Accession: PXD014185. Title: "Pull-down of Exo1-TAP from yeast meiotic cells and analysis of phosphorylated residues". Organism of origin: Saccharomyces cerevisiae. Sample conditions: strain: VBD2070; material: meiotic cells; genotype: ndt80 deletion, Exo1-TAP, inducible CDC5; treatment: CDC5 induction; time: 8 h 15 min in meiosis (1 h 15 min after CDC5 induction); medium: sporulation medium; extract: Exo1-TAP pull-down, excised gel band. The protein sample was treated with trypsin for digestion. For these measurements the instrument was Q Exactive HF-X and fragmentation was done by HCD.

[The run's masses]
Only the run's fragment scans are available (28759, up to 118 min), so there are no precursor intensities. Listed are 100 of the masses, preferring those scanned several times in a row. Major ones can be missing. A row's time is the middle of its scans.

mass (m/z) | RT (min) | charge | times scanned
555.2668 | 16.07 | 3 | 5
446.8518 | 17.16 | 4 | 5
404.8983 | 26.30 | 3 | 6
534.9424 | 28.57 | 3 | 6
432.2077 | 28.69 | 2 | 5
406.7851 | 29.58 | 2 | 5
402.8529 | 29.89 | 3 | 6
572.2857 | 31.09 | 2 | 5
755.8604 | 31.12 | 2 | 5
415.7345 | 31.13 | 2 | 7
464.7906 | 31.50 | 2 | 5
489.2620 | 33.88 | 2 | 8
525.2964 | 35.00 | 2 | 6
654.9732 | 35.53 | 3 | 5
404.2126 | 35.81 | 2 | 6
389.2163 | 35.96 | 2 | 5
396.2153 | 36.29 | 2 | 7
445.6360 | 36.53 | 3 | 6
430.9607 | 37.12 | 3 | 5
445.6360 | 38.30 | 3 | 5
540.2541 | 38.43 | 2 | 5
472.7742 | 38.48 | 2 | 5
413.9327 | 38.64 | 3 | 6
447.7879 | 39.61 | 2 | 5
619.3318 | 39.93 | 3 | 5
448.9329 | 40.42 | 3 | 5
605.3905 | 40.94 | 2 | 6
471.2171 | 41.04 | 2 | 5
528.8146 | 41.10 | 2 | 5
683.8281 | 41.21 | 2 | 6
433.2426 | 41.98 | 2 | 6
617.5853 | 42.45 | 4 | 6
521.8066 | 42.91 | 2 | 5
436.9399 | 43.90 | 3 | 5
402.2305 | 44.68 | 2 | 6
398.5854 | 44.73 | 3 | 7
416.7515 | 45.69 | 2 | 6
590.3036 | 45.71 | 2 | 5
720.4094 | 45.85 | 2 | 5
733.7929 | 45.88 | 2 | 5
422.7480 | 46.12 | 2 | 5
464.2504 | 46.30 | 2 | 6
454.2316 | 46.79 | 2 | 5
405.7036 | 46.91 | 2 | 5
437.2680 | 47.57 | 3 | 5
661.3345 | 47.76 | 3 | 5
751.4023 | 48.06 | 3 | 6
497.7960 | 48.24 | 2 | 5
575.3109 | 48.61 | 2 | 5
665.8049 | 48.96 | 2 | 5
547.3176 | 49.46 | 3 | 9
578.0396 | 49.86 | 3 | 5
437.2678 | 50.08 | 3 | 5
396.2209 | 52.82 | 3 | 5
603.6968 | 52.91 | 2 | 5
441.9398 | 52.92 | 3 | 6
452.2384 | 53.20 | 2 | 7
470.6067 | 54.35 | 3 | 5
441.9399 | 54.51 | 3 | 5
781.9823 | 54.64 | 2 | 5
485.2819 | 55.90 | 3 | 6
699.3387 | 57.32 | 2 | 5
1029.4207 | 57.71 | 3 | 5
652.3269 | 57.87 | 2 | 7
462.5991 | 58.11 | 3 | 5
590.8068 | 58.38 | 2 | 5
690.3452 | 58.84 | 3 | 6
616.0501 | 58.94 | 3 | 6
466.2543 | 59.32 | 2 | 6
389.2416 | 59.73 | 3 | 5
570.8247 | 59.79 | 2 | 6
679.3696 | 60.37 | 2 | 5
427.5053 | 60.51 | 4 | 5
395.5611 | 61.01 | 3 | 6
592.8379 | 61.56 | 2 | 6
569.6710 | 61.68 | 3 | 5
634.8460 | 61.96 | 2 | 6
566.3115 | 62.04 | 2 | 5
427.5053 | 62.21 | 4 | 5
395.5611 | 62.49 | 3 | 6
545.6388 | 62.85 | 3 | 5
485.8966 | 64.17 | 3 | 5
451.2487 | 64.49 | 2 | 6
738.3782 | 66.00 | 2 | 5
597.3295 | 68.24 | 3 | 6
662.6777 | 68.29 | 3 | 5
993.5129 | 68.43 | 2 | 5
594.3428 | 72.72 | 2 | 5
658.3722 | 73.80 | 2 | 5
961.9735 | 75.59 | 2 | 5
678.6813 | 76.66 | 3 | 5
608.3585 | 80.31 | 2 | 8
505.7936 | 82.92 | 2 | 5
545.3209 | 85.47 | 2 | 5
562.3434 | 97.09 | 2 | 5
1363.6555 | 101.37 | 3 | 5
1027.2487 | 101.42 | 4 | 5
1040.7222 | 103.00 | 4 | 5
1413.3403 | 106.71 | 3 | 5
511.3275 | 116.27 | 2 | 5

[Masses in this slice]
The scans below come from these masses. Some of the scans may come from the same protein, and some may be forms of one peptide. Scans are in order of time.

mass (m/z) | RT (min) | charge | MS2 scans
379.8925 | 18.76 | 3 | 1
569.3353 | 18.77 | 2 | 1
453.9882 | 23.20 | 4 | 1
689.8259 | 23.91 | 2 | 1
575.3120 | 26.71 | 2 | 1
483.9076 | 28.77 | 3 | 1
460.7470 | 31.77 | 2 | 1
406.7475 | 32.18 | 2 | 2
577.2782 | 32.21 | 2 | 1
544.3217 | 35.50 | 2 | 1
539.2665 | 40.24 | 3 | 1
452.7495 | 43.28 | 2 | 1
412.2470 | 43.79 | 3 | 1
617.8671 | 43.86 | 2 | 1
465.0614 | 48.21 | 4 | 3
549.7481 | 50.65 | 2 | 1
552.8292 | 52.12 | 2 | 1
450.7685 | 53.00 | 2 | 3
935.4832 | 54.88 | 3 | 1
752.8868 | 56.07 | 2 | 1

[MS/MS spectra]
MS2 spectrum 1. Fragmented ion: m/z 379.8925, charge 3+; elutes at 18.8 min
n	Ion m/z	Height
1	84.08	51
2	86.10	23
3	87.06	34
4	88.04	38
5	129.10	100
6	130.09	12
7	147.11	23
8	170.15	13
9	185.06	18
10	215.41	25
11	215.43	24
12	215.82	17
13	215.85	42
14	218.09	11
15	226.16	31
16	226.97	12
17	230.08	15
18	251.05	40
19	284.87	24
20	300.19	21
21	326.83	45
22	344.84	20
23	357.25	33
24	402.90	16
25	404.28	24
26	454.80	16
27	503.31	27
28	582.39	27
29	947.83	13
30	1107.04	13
Peak identities: 84.08 [Imm-K-NH3] | 86.10 [Imm-L/I] | 87.06 [a1] | 88.04 [Imm-D] | 129.10 [y1-H2O] | 130.09 [y1-NH3] | 147.11 [y1] | 230.08 [b2] | 357.25 [y3] | 404.28 [y7^2] | 454.80 [y8^2] | 503.31 [y9-H2O^2] | 582.39 [y5]
Match: NDTPKPKPLK
Confidence: firm
Protein: Succinate/fumarate mitochondrial transporter (SFC1, P33303)

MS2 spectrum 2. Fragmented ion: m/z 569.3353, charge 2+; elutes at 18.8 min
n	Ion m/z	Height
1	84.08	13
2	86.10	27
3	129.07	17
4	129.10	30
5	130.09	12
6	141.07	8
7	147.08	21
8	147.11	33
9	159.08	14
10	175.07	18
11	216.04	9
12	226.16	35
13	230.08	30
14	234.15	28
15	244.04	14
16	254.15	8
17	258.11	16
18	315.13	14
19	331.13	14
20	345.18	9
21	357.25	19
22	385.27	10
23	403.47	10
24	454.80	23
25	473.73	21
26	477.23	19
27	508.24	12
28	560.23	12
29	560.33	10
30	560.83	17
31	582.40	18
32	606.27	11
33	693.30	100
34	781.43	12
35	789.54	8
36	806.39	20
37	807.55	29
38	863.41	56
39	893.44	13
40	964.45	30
Same neutral mass as scan 1, in a different charge state and at about the same time. Recurring here: scan 1's b2, y1, y3, y5 and y8^2.
Peak identities: 84.08 [Imm-K-NH3] | 86.10 [Imm-L/I] | 129.10 [y1-H2O] | 130.09 [y1-NH3] | 147.11 [y1] | 230.08 [b2] | 331.13 [b3] | 357.25 [y3] | 454.80 [y8^2] | 560.33 [p-H2O^2] | 582.40 [y5] | 781.43 [b7] | 807.55 [y7]
Match: NDTPKPKPLK
Confidence: firm
Protein: Succinate/fumarate mitochondrial transporter (SFC1, P33303)
Apparently also in the isolation window: SSTGLSENESK (2+), giving 175.07 [b2] | 234.15 [y2] | 477.23 [y4] | 606.27 [y5] | 693.30 [y6] | 806.39 [y7] | 863.41 [y8] | 964.45 [y9]

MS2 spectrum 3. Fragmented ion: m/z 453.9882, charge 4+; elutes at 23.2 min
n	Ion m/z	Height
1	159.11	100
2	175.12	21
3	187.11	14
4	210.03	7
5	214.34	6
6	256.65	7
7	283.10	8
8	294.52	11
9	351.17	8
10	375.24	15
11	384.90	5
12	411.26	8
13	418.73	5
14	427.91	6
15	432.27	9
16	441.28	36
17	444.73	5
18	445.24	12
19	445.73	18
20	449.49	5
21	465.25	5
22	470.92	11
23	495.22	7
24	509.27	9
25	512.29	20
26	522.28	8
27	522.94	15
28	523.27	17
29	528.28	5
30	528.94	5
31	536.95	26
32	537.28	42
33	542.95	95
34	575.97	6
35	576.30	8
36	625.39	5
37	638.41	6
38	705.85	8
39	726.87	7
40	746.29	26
Peak identities: 159.11 [a2] | 175.12 [y1] | 187.11 [b2] | 294.52 [y7^3] | 384.90 [y9^3] | 427.91 [y10^3] | 432.27 [y7-H2O^2] | 441.28 [y7^2] | 449.49 [p-H2O^4] | 470.92 [y11^3] | 509.27 [y12^3] | 542.95 [y13^3] | 575.97 [y14^3] | 576.30 [y14^3 M+1] | 638.41 [y5]
Match: SVTDEERDSRPPIRR
Confidence: firm
Protein: Coatomer subunit beta (SEC26, P41810)

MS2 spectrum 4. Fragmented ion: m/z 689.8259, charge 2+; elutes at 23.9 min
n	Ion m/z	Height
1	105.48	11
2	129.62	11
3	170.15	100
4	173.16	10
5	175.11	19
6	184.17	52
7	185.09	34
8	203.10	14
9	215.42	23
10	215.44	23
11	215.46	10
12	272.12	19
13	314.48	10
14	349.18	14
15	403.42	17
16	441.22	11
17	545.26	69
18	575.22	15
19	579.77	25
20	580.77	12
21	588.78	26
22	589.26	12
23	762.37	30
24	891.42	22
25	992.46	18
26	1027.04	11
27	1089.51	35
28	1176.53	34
Peak identities: 175.11 [a2] | 185.09 [b2-H2O] | 203.10 [b2] | 272.12 [b3-H2O] | 349.18 [y3] | 545.26 [y10^2] | 579.77 [y11-H2O^2] | 588.78 [y11^2] | 762.37 [y7] | 891.42 [y8] | 992.46 [y9] | 1089.51 [y10] | 1176.53 [y11]
Match: TTSPTEANEVSSR
Confidence: firm
Protein: Kinesin-like protein KIP3 (KIP3, P53086)

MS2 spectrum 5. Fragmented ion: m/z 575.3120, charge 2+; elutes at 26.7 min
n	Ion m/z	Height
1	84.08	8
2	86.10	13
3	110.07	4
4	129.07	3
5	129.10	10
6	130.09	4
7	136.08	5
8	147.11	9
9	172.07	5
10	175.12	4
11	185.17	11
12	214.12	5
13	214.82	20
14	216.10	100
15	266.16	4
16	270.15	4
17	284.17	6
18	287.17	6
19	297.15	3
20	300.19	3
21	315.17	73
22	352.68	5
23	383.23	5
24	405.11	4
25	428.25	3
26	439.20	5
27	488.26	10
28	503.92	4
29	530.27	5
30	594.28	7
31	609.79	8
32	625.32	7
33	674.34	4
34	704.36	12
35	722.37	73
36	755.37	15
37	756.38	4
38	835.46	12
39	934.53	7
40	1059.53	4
Peak identities: 84.08 [Imm-K-NH3] | 86.10 [Imm-L/I] | 110.07 [Imm-H] | 129.10 [y1-H2O] | 130.09 [y1-NH3] | 147.11 [y1] | 214.12 [int. NV] | 216.10 [b2] | 266.16 [y2-H2O] | 284.17 [y2] | 287.17 [a3] | 297.15 [b3-H2O] | 315.17 [b3] | 428.25 [b4] | 488.26 [y4] | 625.32 [y5] | 722.37 [y6] | 835.46 [y7] | 934.53 [y8]
Match: TNVIPHGFHK
Confidence: firm
Protein: Coatomer subunit beta (SEC26, P41810)

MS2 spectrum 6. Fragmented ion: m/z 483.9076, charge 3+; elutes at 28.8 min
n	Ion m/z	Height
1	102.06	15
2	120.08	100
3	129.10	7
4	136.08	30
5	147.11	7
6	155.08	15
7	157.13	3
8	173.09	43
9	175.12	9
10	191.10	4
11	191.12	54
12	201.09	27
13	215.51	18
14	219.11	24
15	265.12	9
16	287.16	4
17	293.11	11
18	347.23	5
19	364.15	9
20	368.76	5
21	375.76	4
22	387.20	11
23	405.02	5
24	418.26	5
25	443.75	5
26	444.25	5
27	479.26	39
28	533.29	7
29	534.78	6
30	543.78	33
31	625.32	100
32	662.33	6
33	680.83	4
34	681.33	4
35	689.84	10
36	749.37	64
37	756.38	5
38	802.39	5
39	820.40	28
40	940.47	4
Peak identities: 102.06 [Imm-E] | 136.08 [Imm-Y] | 173.09 [a2] | 175.12 [y1] | 201.09 [b2] | 265.12 [int. EY-CO] | 287.16 [y4^2] | 293.11 [int. EY] | 364.15 [b3] | 387.20 [y6^2] | 443.75 [y7^2] | 479.26 [y8^2] | 534.78 [y9-H2O^2] | 543.78 [y9^2] | 625.32 [y10^2] | 680.83 [y11-H2O^2] | 681.33 [y11-NH3^2] | 689.84 [y11^2] | 756.38 [y6-NH3]
Match: AEYEALAEQNRR
Confidence: firm

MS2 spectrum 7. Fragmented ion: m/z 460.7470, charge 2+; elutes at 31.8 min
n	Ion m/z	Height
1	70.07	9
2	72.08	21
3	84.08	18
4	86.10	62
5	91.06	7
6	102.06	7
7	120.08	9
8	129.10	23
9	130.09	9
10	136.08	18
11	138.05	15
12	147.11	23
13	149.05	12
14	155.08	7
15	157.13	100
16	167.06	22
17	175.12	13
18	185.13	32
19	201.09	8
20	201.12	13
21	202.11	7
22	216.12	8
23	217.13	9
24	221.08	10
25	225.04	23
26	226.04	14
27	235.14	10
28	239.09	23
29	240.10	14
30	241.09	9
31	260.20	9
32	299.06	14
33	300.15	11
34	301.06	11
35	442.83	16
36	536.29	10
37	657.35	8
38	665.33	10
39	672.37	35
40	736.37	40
Peak identities: 86.10 [Imm-L/I] | 102.06 [Imm-E] | 157.13 [a2] | 175.12 [y1] | 185.13 [b2] | 536.29 [y4] | 665.33 [y5] | 672.37 [y6-CH4SO] | 736.37 [y6]
Match: AIAELM[+15.9949]TR
Confidence: firm
Protein: ISWI one complex protein 2 (IOC2, Q12072)

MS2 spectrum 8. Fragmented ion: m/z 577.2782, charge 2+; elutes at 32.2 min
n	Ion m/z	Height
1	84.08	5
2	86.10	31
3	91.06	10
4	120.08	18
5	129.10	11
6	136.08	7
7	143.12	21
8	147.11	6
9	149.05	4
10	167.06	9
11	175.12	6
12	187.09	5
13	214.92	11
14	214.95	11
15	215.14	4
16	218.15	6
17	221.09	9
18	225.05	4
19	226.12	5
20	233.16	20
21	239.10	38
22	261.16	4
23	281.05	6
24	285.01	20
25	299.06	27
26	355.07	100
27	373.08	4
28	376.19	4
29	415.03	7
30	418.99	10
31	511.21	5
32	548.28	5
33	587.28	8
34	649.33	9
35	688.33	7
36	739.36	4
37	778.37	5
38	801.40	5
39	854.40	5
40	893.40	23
Peak identities: 86.10 [Imm-L/I] | 120.08 [Imm-F] | 175.12 [y1] | 233.16 [a2] | 261.16 [b2] | 376.19 [b3] | 548.28 [y5] | 649.33 [y6] | 778.37 [y7] | 893.40 [y8]
Match: LFDETSSQAR
Confidence: good
Protein: Kinesin-like protein KIP3 (KIP3, P53086)

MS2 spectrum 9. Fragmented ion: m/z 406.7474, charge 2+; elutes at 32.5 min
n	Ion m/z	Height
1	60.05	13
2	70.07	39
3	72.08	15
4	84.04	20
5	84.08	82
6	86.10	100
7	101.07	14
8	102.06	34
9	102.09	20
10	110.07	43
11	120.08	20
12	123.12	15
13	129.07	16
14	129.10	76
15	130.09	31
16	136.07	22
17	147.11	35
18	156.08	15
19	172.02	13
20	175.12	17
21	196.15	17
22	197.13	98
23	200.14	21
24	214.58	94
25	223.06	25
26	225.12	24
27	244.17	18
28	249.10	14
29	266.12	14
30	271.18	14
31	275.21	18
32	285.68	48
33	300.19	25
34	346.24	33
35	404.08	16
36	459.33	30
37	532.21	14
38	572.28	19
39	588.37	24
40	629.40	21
Peak identities: 84.04 [a1] | 84.08 [Imm-K-NH3] | 86.10 [Imm-L/I] | 101.07 [Imm-Q] | 102.06 [Imm-E] | 129.10 [y1-H2O] | 130.09 [y1-NH3] | 147.11 [y1] | 197.13 [a2] | 225.12 [b2] | 275.21 [y2] | 285.68 [y5-H2O^2] | 346.24 [y3] | 459.33 [y4] | 588.37 [y5]
Match: [-17.0265]-QIEIAKK
Confidence: good
Protein: Coatomer subunit beta (SEC26, P41810)

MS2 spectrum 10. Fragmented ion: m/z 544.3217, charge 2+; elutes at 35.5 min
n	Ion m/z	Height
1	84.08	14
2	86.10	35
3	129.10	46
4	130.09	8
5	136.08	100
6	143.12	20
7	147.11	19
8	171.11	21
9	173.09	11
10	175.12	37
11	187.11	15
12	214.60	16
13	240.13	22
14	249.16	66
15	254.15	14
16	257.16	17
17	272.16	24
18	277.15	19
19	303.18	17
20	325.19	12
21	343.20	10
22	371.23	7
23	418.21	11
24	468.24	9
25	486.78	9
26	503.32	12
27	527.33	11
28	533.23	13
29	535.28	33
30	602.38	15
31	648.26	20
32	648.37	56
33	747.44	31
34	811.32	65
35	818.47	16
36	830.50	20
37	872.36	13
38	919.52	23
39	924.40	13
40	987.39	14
Peak identities: 84.08 [Imm-K-NH3] | 86.10 [Imm-L/I] | 129.10 [y1-H2O] | 130.09 [y1-NH3] | 147.11 [y1] | 240.13 [b2-H2O] | 468.24 [b4-H2O] | 503.32 [y5] | 602.38 [y6] | 830.50 [y8]
Match: EKDIVSAVVK
Confidence: good
Protein: Alcohol dehydrogenase 2 (ADH2, P00331)

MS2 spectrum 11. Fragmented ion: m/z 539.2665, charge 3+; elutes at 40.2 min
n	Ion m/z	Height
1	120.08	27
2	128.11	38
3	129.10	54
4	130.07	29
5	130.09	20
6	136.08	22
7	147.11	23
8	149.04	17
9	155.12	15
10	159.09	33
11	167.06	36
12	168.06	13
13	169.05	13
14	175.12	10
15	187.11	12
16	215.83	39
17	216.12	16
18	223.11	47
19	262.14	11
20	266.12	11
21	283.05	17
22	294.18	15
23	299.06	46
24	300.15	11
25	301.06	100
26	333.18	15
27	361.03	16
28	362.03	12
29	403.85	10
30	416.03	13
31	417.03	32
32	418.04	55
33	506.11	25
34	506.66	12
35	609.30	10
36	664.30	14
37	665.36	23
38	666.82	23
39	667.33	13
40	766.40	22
Peak identities: none made
Match: unassigned

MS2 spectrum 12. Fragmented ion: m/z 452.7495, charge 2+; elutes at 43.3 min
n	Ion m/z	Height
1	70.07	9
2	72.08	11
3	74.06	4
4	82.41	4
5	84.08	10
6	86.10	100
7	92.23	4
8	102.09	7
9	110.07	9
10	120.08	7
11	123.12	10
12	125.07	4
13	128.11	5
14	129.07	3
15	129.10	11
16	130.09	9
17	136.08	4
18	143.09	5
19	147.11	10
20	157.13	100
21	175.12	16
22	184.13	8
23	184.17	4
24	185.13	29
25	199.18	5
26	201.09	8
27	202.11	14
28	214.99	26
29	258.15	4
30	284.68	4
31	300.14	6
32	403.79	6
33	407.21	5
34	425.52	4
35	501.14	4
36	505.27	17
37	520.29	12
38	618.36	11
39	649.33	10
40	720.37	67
Relative to scan 7, the neutral mass is about 16.00 Da lighter. Shared peaks include that scan's b2 and y1. Moved by the same mass: that scan's y4 to 520.29, y5 to 649.33, y6 to 720.37.
Peak identities: 74.06 [Imm-T] | 86.10 [Imm-L/I] | 157.13 [a2] | 175.12 [y1] | 185.13 [b2] | 201.09 [int. AE] | 407.21 [y3] | 520.29 [y4] | 649.33 [y5] | 720.37 [y6]
Match: AIAELMTR
Confidence: firm
Protein: ISWI one complex protein 2 (IOC2, Q12072)

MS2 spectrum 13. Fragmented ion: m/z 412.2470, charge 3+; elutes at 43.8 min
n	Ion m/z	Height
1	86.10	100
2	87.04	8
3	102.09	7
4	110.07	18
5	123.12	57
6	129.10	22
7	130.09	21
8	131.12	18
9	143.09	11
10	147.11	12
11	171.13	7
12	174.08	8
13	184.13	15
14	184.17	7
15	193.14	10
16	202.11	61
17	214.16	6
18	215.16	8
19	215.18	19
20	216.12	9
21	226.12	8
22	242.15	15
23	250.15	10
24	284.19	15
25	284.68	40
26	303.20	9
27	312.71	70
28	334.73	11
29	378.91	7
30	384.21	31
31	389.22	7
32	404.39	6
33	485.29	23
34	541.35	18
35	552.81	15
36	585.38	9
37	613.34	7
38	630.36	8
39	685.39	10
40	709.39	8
Peak identities: 86.10 [Imm-L/I] | 110.07 [Imm-H] | 129.10 [y1-H2O] | 130.09 [y1-NH3] | 147.11 [y1] | 214.16 [a2] | 242.15 [b2] | 384.21 [y7^2] | 389.22 [y4] | 552.81 [y10-NH3^2] | 630.36 [y6]
Match: LQLLHQLAGNK
Confidence: firm
Protein: ISWI one complex protein 2 (IOC2, Q12072)

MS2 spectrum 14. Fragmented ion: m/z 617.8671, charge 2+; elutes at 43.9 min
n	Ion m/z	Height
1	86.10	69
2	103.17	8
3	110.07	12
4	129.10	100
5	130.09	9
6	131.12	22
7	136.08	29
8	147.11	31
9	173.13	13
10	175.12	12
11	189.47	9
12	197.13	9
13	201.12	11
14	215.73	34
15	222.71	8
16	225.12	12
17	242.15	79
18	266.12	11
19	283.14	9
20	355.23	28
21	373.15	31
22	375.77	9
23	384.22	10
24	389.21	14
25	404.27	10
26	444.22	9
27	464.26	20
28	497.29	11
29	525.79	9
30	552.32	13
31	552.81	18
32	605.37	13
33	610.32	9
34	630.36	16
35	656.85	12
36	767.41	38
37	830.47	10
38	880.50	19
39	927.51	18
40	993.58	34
Same neutral mass as scan 13, at another charge and at about the same time. The peaks in common include scan 13's b2, y1, y4, y6 and y7^2.
Peak identities: 86.10 [Imm-L/I] | 110.07 [Imm-H] | 129.10 [y1-H2O] | 130.09 [y1-NH3] | 147.11 [y1] | 225.12 [b2-NH3] | 242.15 [b2] | 266.12 [int. HQ] | 355.23 [b3] | 384.22 [y7^2] | 389.21 [y4] | 497.29 [y9^2] | 552.81 [y10-NH3^2] | 605.37 [b5] | 630.36 [y6] | 767.41 [y7] | 880.50 [y8] | 993.58 [y9]
Match: LQLLHQLAGNK
Confidence: firm
Protein: ISWI one complex protein 2 (IOC2, Q12072)

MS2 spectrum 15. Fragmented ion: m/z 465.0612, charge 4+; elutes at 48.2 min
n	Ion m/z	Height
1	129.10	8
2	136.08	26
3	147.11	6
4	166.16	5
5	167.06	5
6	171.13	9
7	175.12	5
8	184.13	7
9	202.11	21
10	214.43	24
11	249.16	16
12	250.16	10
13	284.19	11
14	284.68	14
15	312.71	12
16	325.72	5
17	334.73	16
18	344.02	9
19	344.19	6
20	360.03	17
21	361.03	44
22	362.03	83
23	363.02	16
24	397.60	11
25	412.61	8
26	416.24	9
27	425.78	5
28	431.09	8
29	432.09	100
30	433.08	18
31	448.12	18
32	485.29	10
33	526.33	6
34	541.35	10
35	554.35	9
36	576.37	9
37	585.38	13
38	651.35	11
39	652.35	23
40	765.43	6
Peak identities: none made
Match: no confident match

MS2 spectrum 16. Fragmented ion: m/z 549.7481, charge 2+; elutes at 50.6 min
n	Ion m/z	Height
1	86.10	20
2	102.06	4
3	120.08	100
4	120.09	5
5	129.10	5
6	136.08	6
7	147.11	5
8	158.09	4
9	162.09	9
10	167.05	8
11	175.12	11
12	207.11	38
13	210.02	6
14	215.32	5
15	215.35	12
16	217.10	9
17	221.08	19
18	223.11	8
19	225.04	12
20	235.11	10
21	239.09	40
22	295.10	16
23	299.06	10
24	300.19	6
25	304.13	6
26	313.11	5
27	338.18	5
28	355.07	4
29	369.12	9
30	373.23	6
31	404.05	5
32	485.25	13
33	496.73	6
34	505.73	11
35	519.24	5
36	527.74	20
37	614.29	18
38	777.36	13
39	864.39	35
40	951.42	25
Peak identities: 102.06 [Imm-E] | 120.08 [Imm-F] | 136.08 [Imm-Y] | 158.09 [y1-NH3] | 175.12 [y1] | 207.11 [a2] | 217.10 [b2-H2O] | 235.11 [b2] | 304.13 [b3-H2O] | 338.18 [y2] | 485.25 [y3] | 614.29 [y4] | 777.36 [y5] | 864.39 [y6] | 951.42 [y7]
Match: FSSYEFYR
Confidence: firm
Protein: Succinate/fumarate mitochondrial transporter (SFC1, P33303)

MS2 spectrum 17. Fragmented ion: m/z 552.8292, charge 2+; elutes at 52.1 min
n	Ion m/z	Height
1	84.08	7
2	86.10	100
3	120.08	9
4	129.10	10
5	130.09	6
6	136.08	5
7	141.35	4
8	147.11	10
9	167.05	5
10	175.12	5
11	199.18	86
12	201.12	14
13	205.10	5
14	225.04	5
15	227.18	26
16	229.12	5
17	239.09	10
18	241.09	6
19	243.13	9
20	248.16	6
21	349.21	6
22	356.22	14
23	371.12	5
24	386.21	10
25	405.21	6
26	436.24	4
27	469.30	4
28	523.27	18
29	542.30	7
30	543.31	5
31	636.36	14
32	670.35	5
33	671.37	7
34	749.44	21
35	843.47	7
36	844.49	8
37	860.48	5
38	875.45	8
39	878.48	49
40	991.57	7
Peak identities: 84.08 [Imm-K-NH3] | 86.10 [Imm-L/I] | 129.10 [y1-H2O] | 130.09 [y1-NH3] | 147.11 [y1] | 199.18 [a2] | 201.12 [int. IS] | 227.18 [b2] | 243.13 [int. IE] | 248.16 [y2] | 349.21 [y3] | 356.22 [b3] | 436.24 [y4] | 469.30 [b4] | 523.27 [y5] | 636.36 [y6] | 749.44 [y7] | 878.48 [y8] | 991.57 [y9]
Match: IIELISSTTK
Confidence: firm
Protein: ISWI one complex protein 2 (IOC2, Q12072)

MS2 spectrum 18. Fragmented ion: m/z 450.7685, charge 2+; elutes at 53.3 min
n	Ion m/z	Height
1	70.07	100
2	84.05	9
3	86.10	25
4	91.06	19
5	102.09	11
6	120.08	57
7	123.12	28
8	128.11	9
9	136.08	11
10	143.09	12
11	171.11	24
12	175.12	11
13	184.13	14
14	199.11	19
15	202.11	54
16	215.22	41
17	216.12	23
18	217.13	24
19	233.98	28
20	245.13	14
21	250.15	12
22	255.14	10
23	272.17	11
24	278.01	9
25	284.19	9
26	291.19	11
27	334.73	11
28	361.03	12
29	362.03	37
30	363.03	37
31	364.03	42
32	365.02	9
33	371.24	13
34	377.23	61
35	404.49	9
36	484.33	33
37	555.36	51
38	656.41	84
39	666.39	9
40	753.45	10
Peak identities: 70.07 [Imm-P] | 86.10 [Imm-L/I] | 120.08 [Imm-F] | 171.11 [int. PT-CO] | 175.12 [y1] | 199.11 [int. PT] | 217.13 [a2] | 245.13 [b2] | 255.14 [y2-NH3] | 272.17 [y2] | 371.24 [y3] | 377.23 [y7^2] | 484.33 [y4] | 555.36 [y5] | 656.41 [y6]
Match: FPTALVPR
Confidence: firm
Protein: Flocculation protein FLO11 (FLO11, P08640)

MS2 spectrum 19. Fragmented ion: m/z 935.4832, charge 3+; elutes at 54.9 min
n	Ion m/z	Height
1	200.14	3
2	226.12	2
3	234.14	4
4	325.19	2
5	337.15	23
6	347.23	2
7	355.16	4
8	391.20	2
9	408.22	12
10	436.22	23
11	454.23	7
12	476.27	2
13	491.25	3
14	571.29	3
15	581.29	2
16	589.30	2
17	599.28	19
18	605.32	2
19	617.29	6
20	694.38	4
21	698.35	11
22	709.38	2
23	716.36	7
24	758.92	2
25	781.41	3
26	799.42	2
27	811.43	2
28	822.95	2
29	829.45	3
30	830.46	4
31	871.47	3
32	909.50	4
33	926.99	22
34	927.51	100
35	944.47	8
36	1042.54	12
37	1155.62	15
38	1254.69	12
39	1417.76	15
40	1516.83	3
Peak identities: 234.14 [y2] | 781.41 [b16-H2O^2]
Match: TNPAINPAPNVNAAHPIITYSQQTGSK
Confidence: tentative
Protein: ISWI one complex protein 2 (IOC2, Q12072), if the peptide is right

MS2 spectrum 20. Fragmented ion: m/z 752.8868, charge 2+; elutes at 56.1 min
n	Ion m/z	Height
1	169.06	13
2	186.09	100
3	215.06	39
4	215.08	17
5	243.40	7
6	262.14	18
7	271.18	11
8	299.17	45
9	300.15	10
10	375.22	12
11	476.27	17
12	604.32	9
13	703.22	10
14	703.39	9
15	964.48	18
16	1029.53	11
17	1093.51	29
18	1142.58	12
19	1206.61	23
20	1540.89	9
Peak identities: 169.06 [b2-NH3] | 186.09 [b2] | 262.14 [y2] | 271.18 [a3] | 299.17 [b3] | 375.22 [y3] | 476.27 [y4] | 604.32 [y5] | 703.39 [y6] | 964.48 [y8] | 1093.51 [y9] | 1206.61 [y10]
Match: ANILENM[+15.9949]VQTLDK
Confidence: firm
Protein: Coatomer subunit beta (SEC26, P41810)

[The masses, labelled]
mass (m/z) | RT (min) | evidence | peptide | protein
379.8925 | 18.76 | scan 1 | NDTPKPKPLK | SFC1
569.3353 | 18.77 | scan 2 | NDTPKPKPLK | SFC1
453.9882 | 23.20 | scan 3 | SVTDEERDSRPPIRR | SEC26
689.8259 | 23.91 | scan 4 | TTSPTEANEVSSR | KIP3
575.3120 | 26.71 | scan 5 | TNVIPHGFHK | SEC26
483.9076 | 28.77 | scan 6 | AEYEALAEQNRR | -
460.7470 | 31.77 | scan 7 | AIAELM[+15.9949]TR | IOC2
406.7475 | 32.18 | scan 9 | [-17.0265]-QIEIAKK | SEC26
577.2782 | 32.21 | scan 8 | LFDETSSQAR | KIP3
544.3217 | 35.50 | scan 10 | EKDIVSAVVK | ADH2
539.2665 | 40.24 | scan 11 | no label | -
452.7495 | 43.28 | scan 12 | AIAELMTR | IOC2
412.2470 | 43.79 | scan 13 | LQLLHQLAGNK | IOC2
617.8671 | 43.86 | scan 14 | LQLLHQLAGNK | IOC2
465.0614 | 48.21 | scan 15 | no label | -
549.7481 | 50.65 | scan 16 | FSSYEFYR | SFC1
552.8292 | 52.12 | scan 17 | IIELISSTTK | IOC2
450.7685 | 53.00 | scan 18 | FPTALVPR | FLO11
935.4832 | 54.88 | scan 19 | TNPAINPAPNVNAAHPIITYSQQTGSK (uncertain) | IOC2, if the peptide is right
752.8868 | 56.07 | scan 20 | ANILENM[+15.9949]VQTLDK | SEC26

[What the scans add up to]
- Scans 1, 2 and 16: 2 peptides of Succinate/fumarate mitochondrial transporter (SFC1, P33303). These scans cover residues 90-97 and 313-322 of its 322 residues.
- Scans 3, 5, 9 and 20: 4 peptides of Coatomer subunit beta (SEC26, P41810). These scans cover residues 437-449, 540-554, 661-667 and 792-801 of its 973 residues.
- Scans 4 and 8: 2 peptides of Kinesin-like protein KIP3 (KIP3, P53086). These scans cover residues 158-167 and 297-309 of its 805 residues.
- Scans 7, 12, 13, 14 and 17: 3 peptides of ISWI one complex protein 2 (IOC2, Q12072). These scans cover residues 142-152, 365-372 and 589-598 of its 812 residues. Scan 19 may belong here too.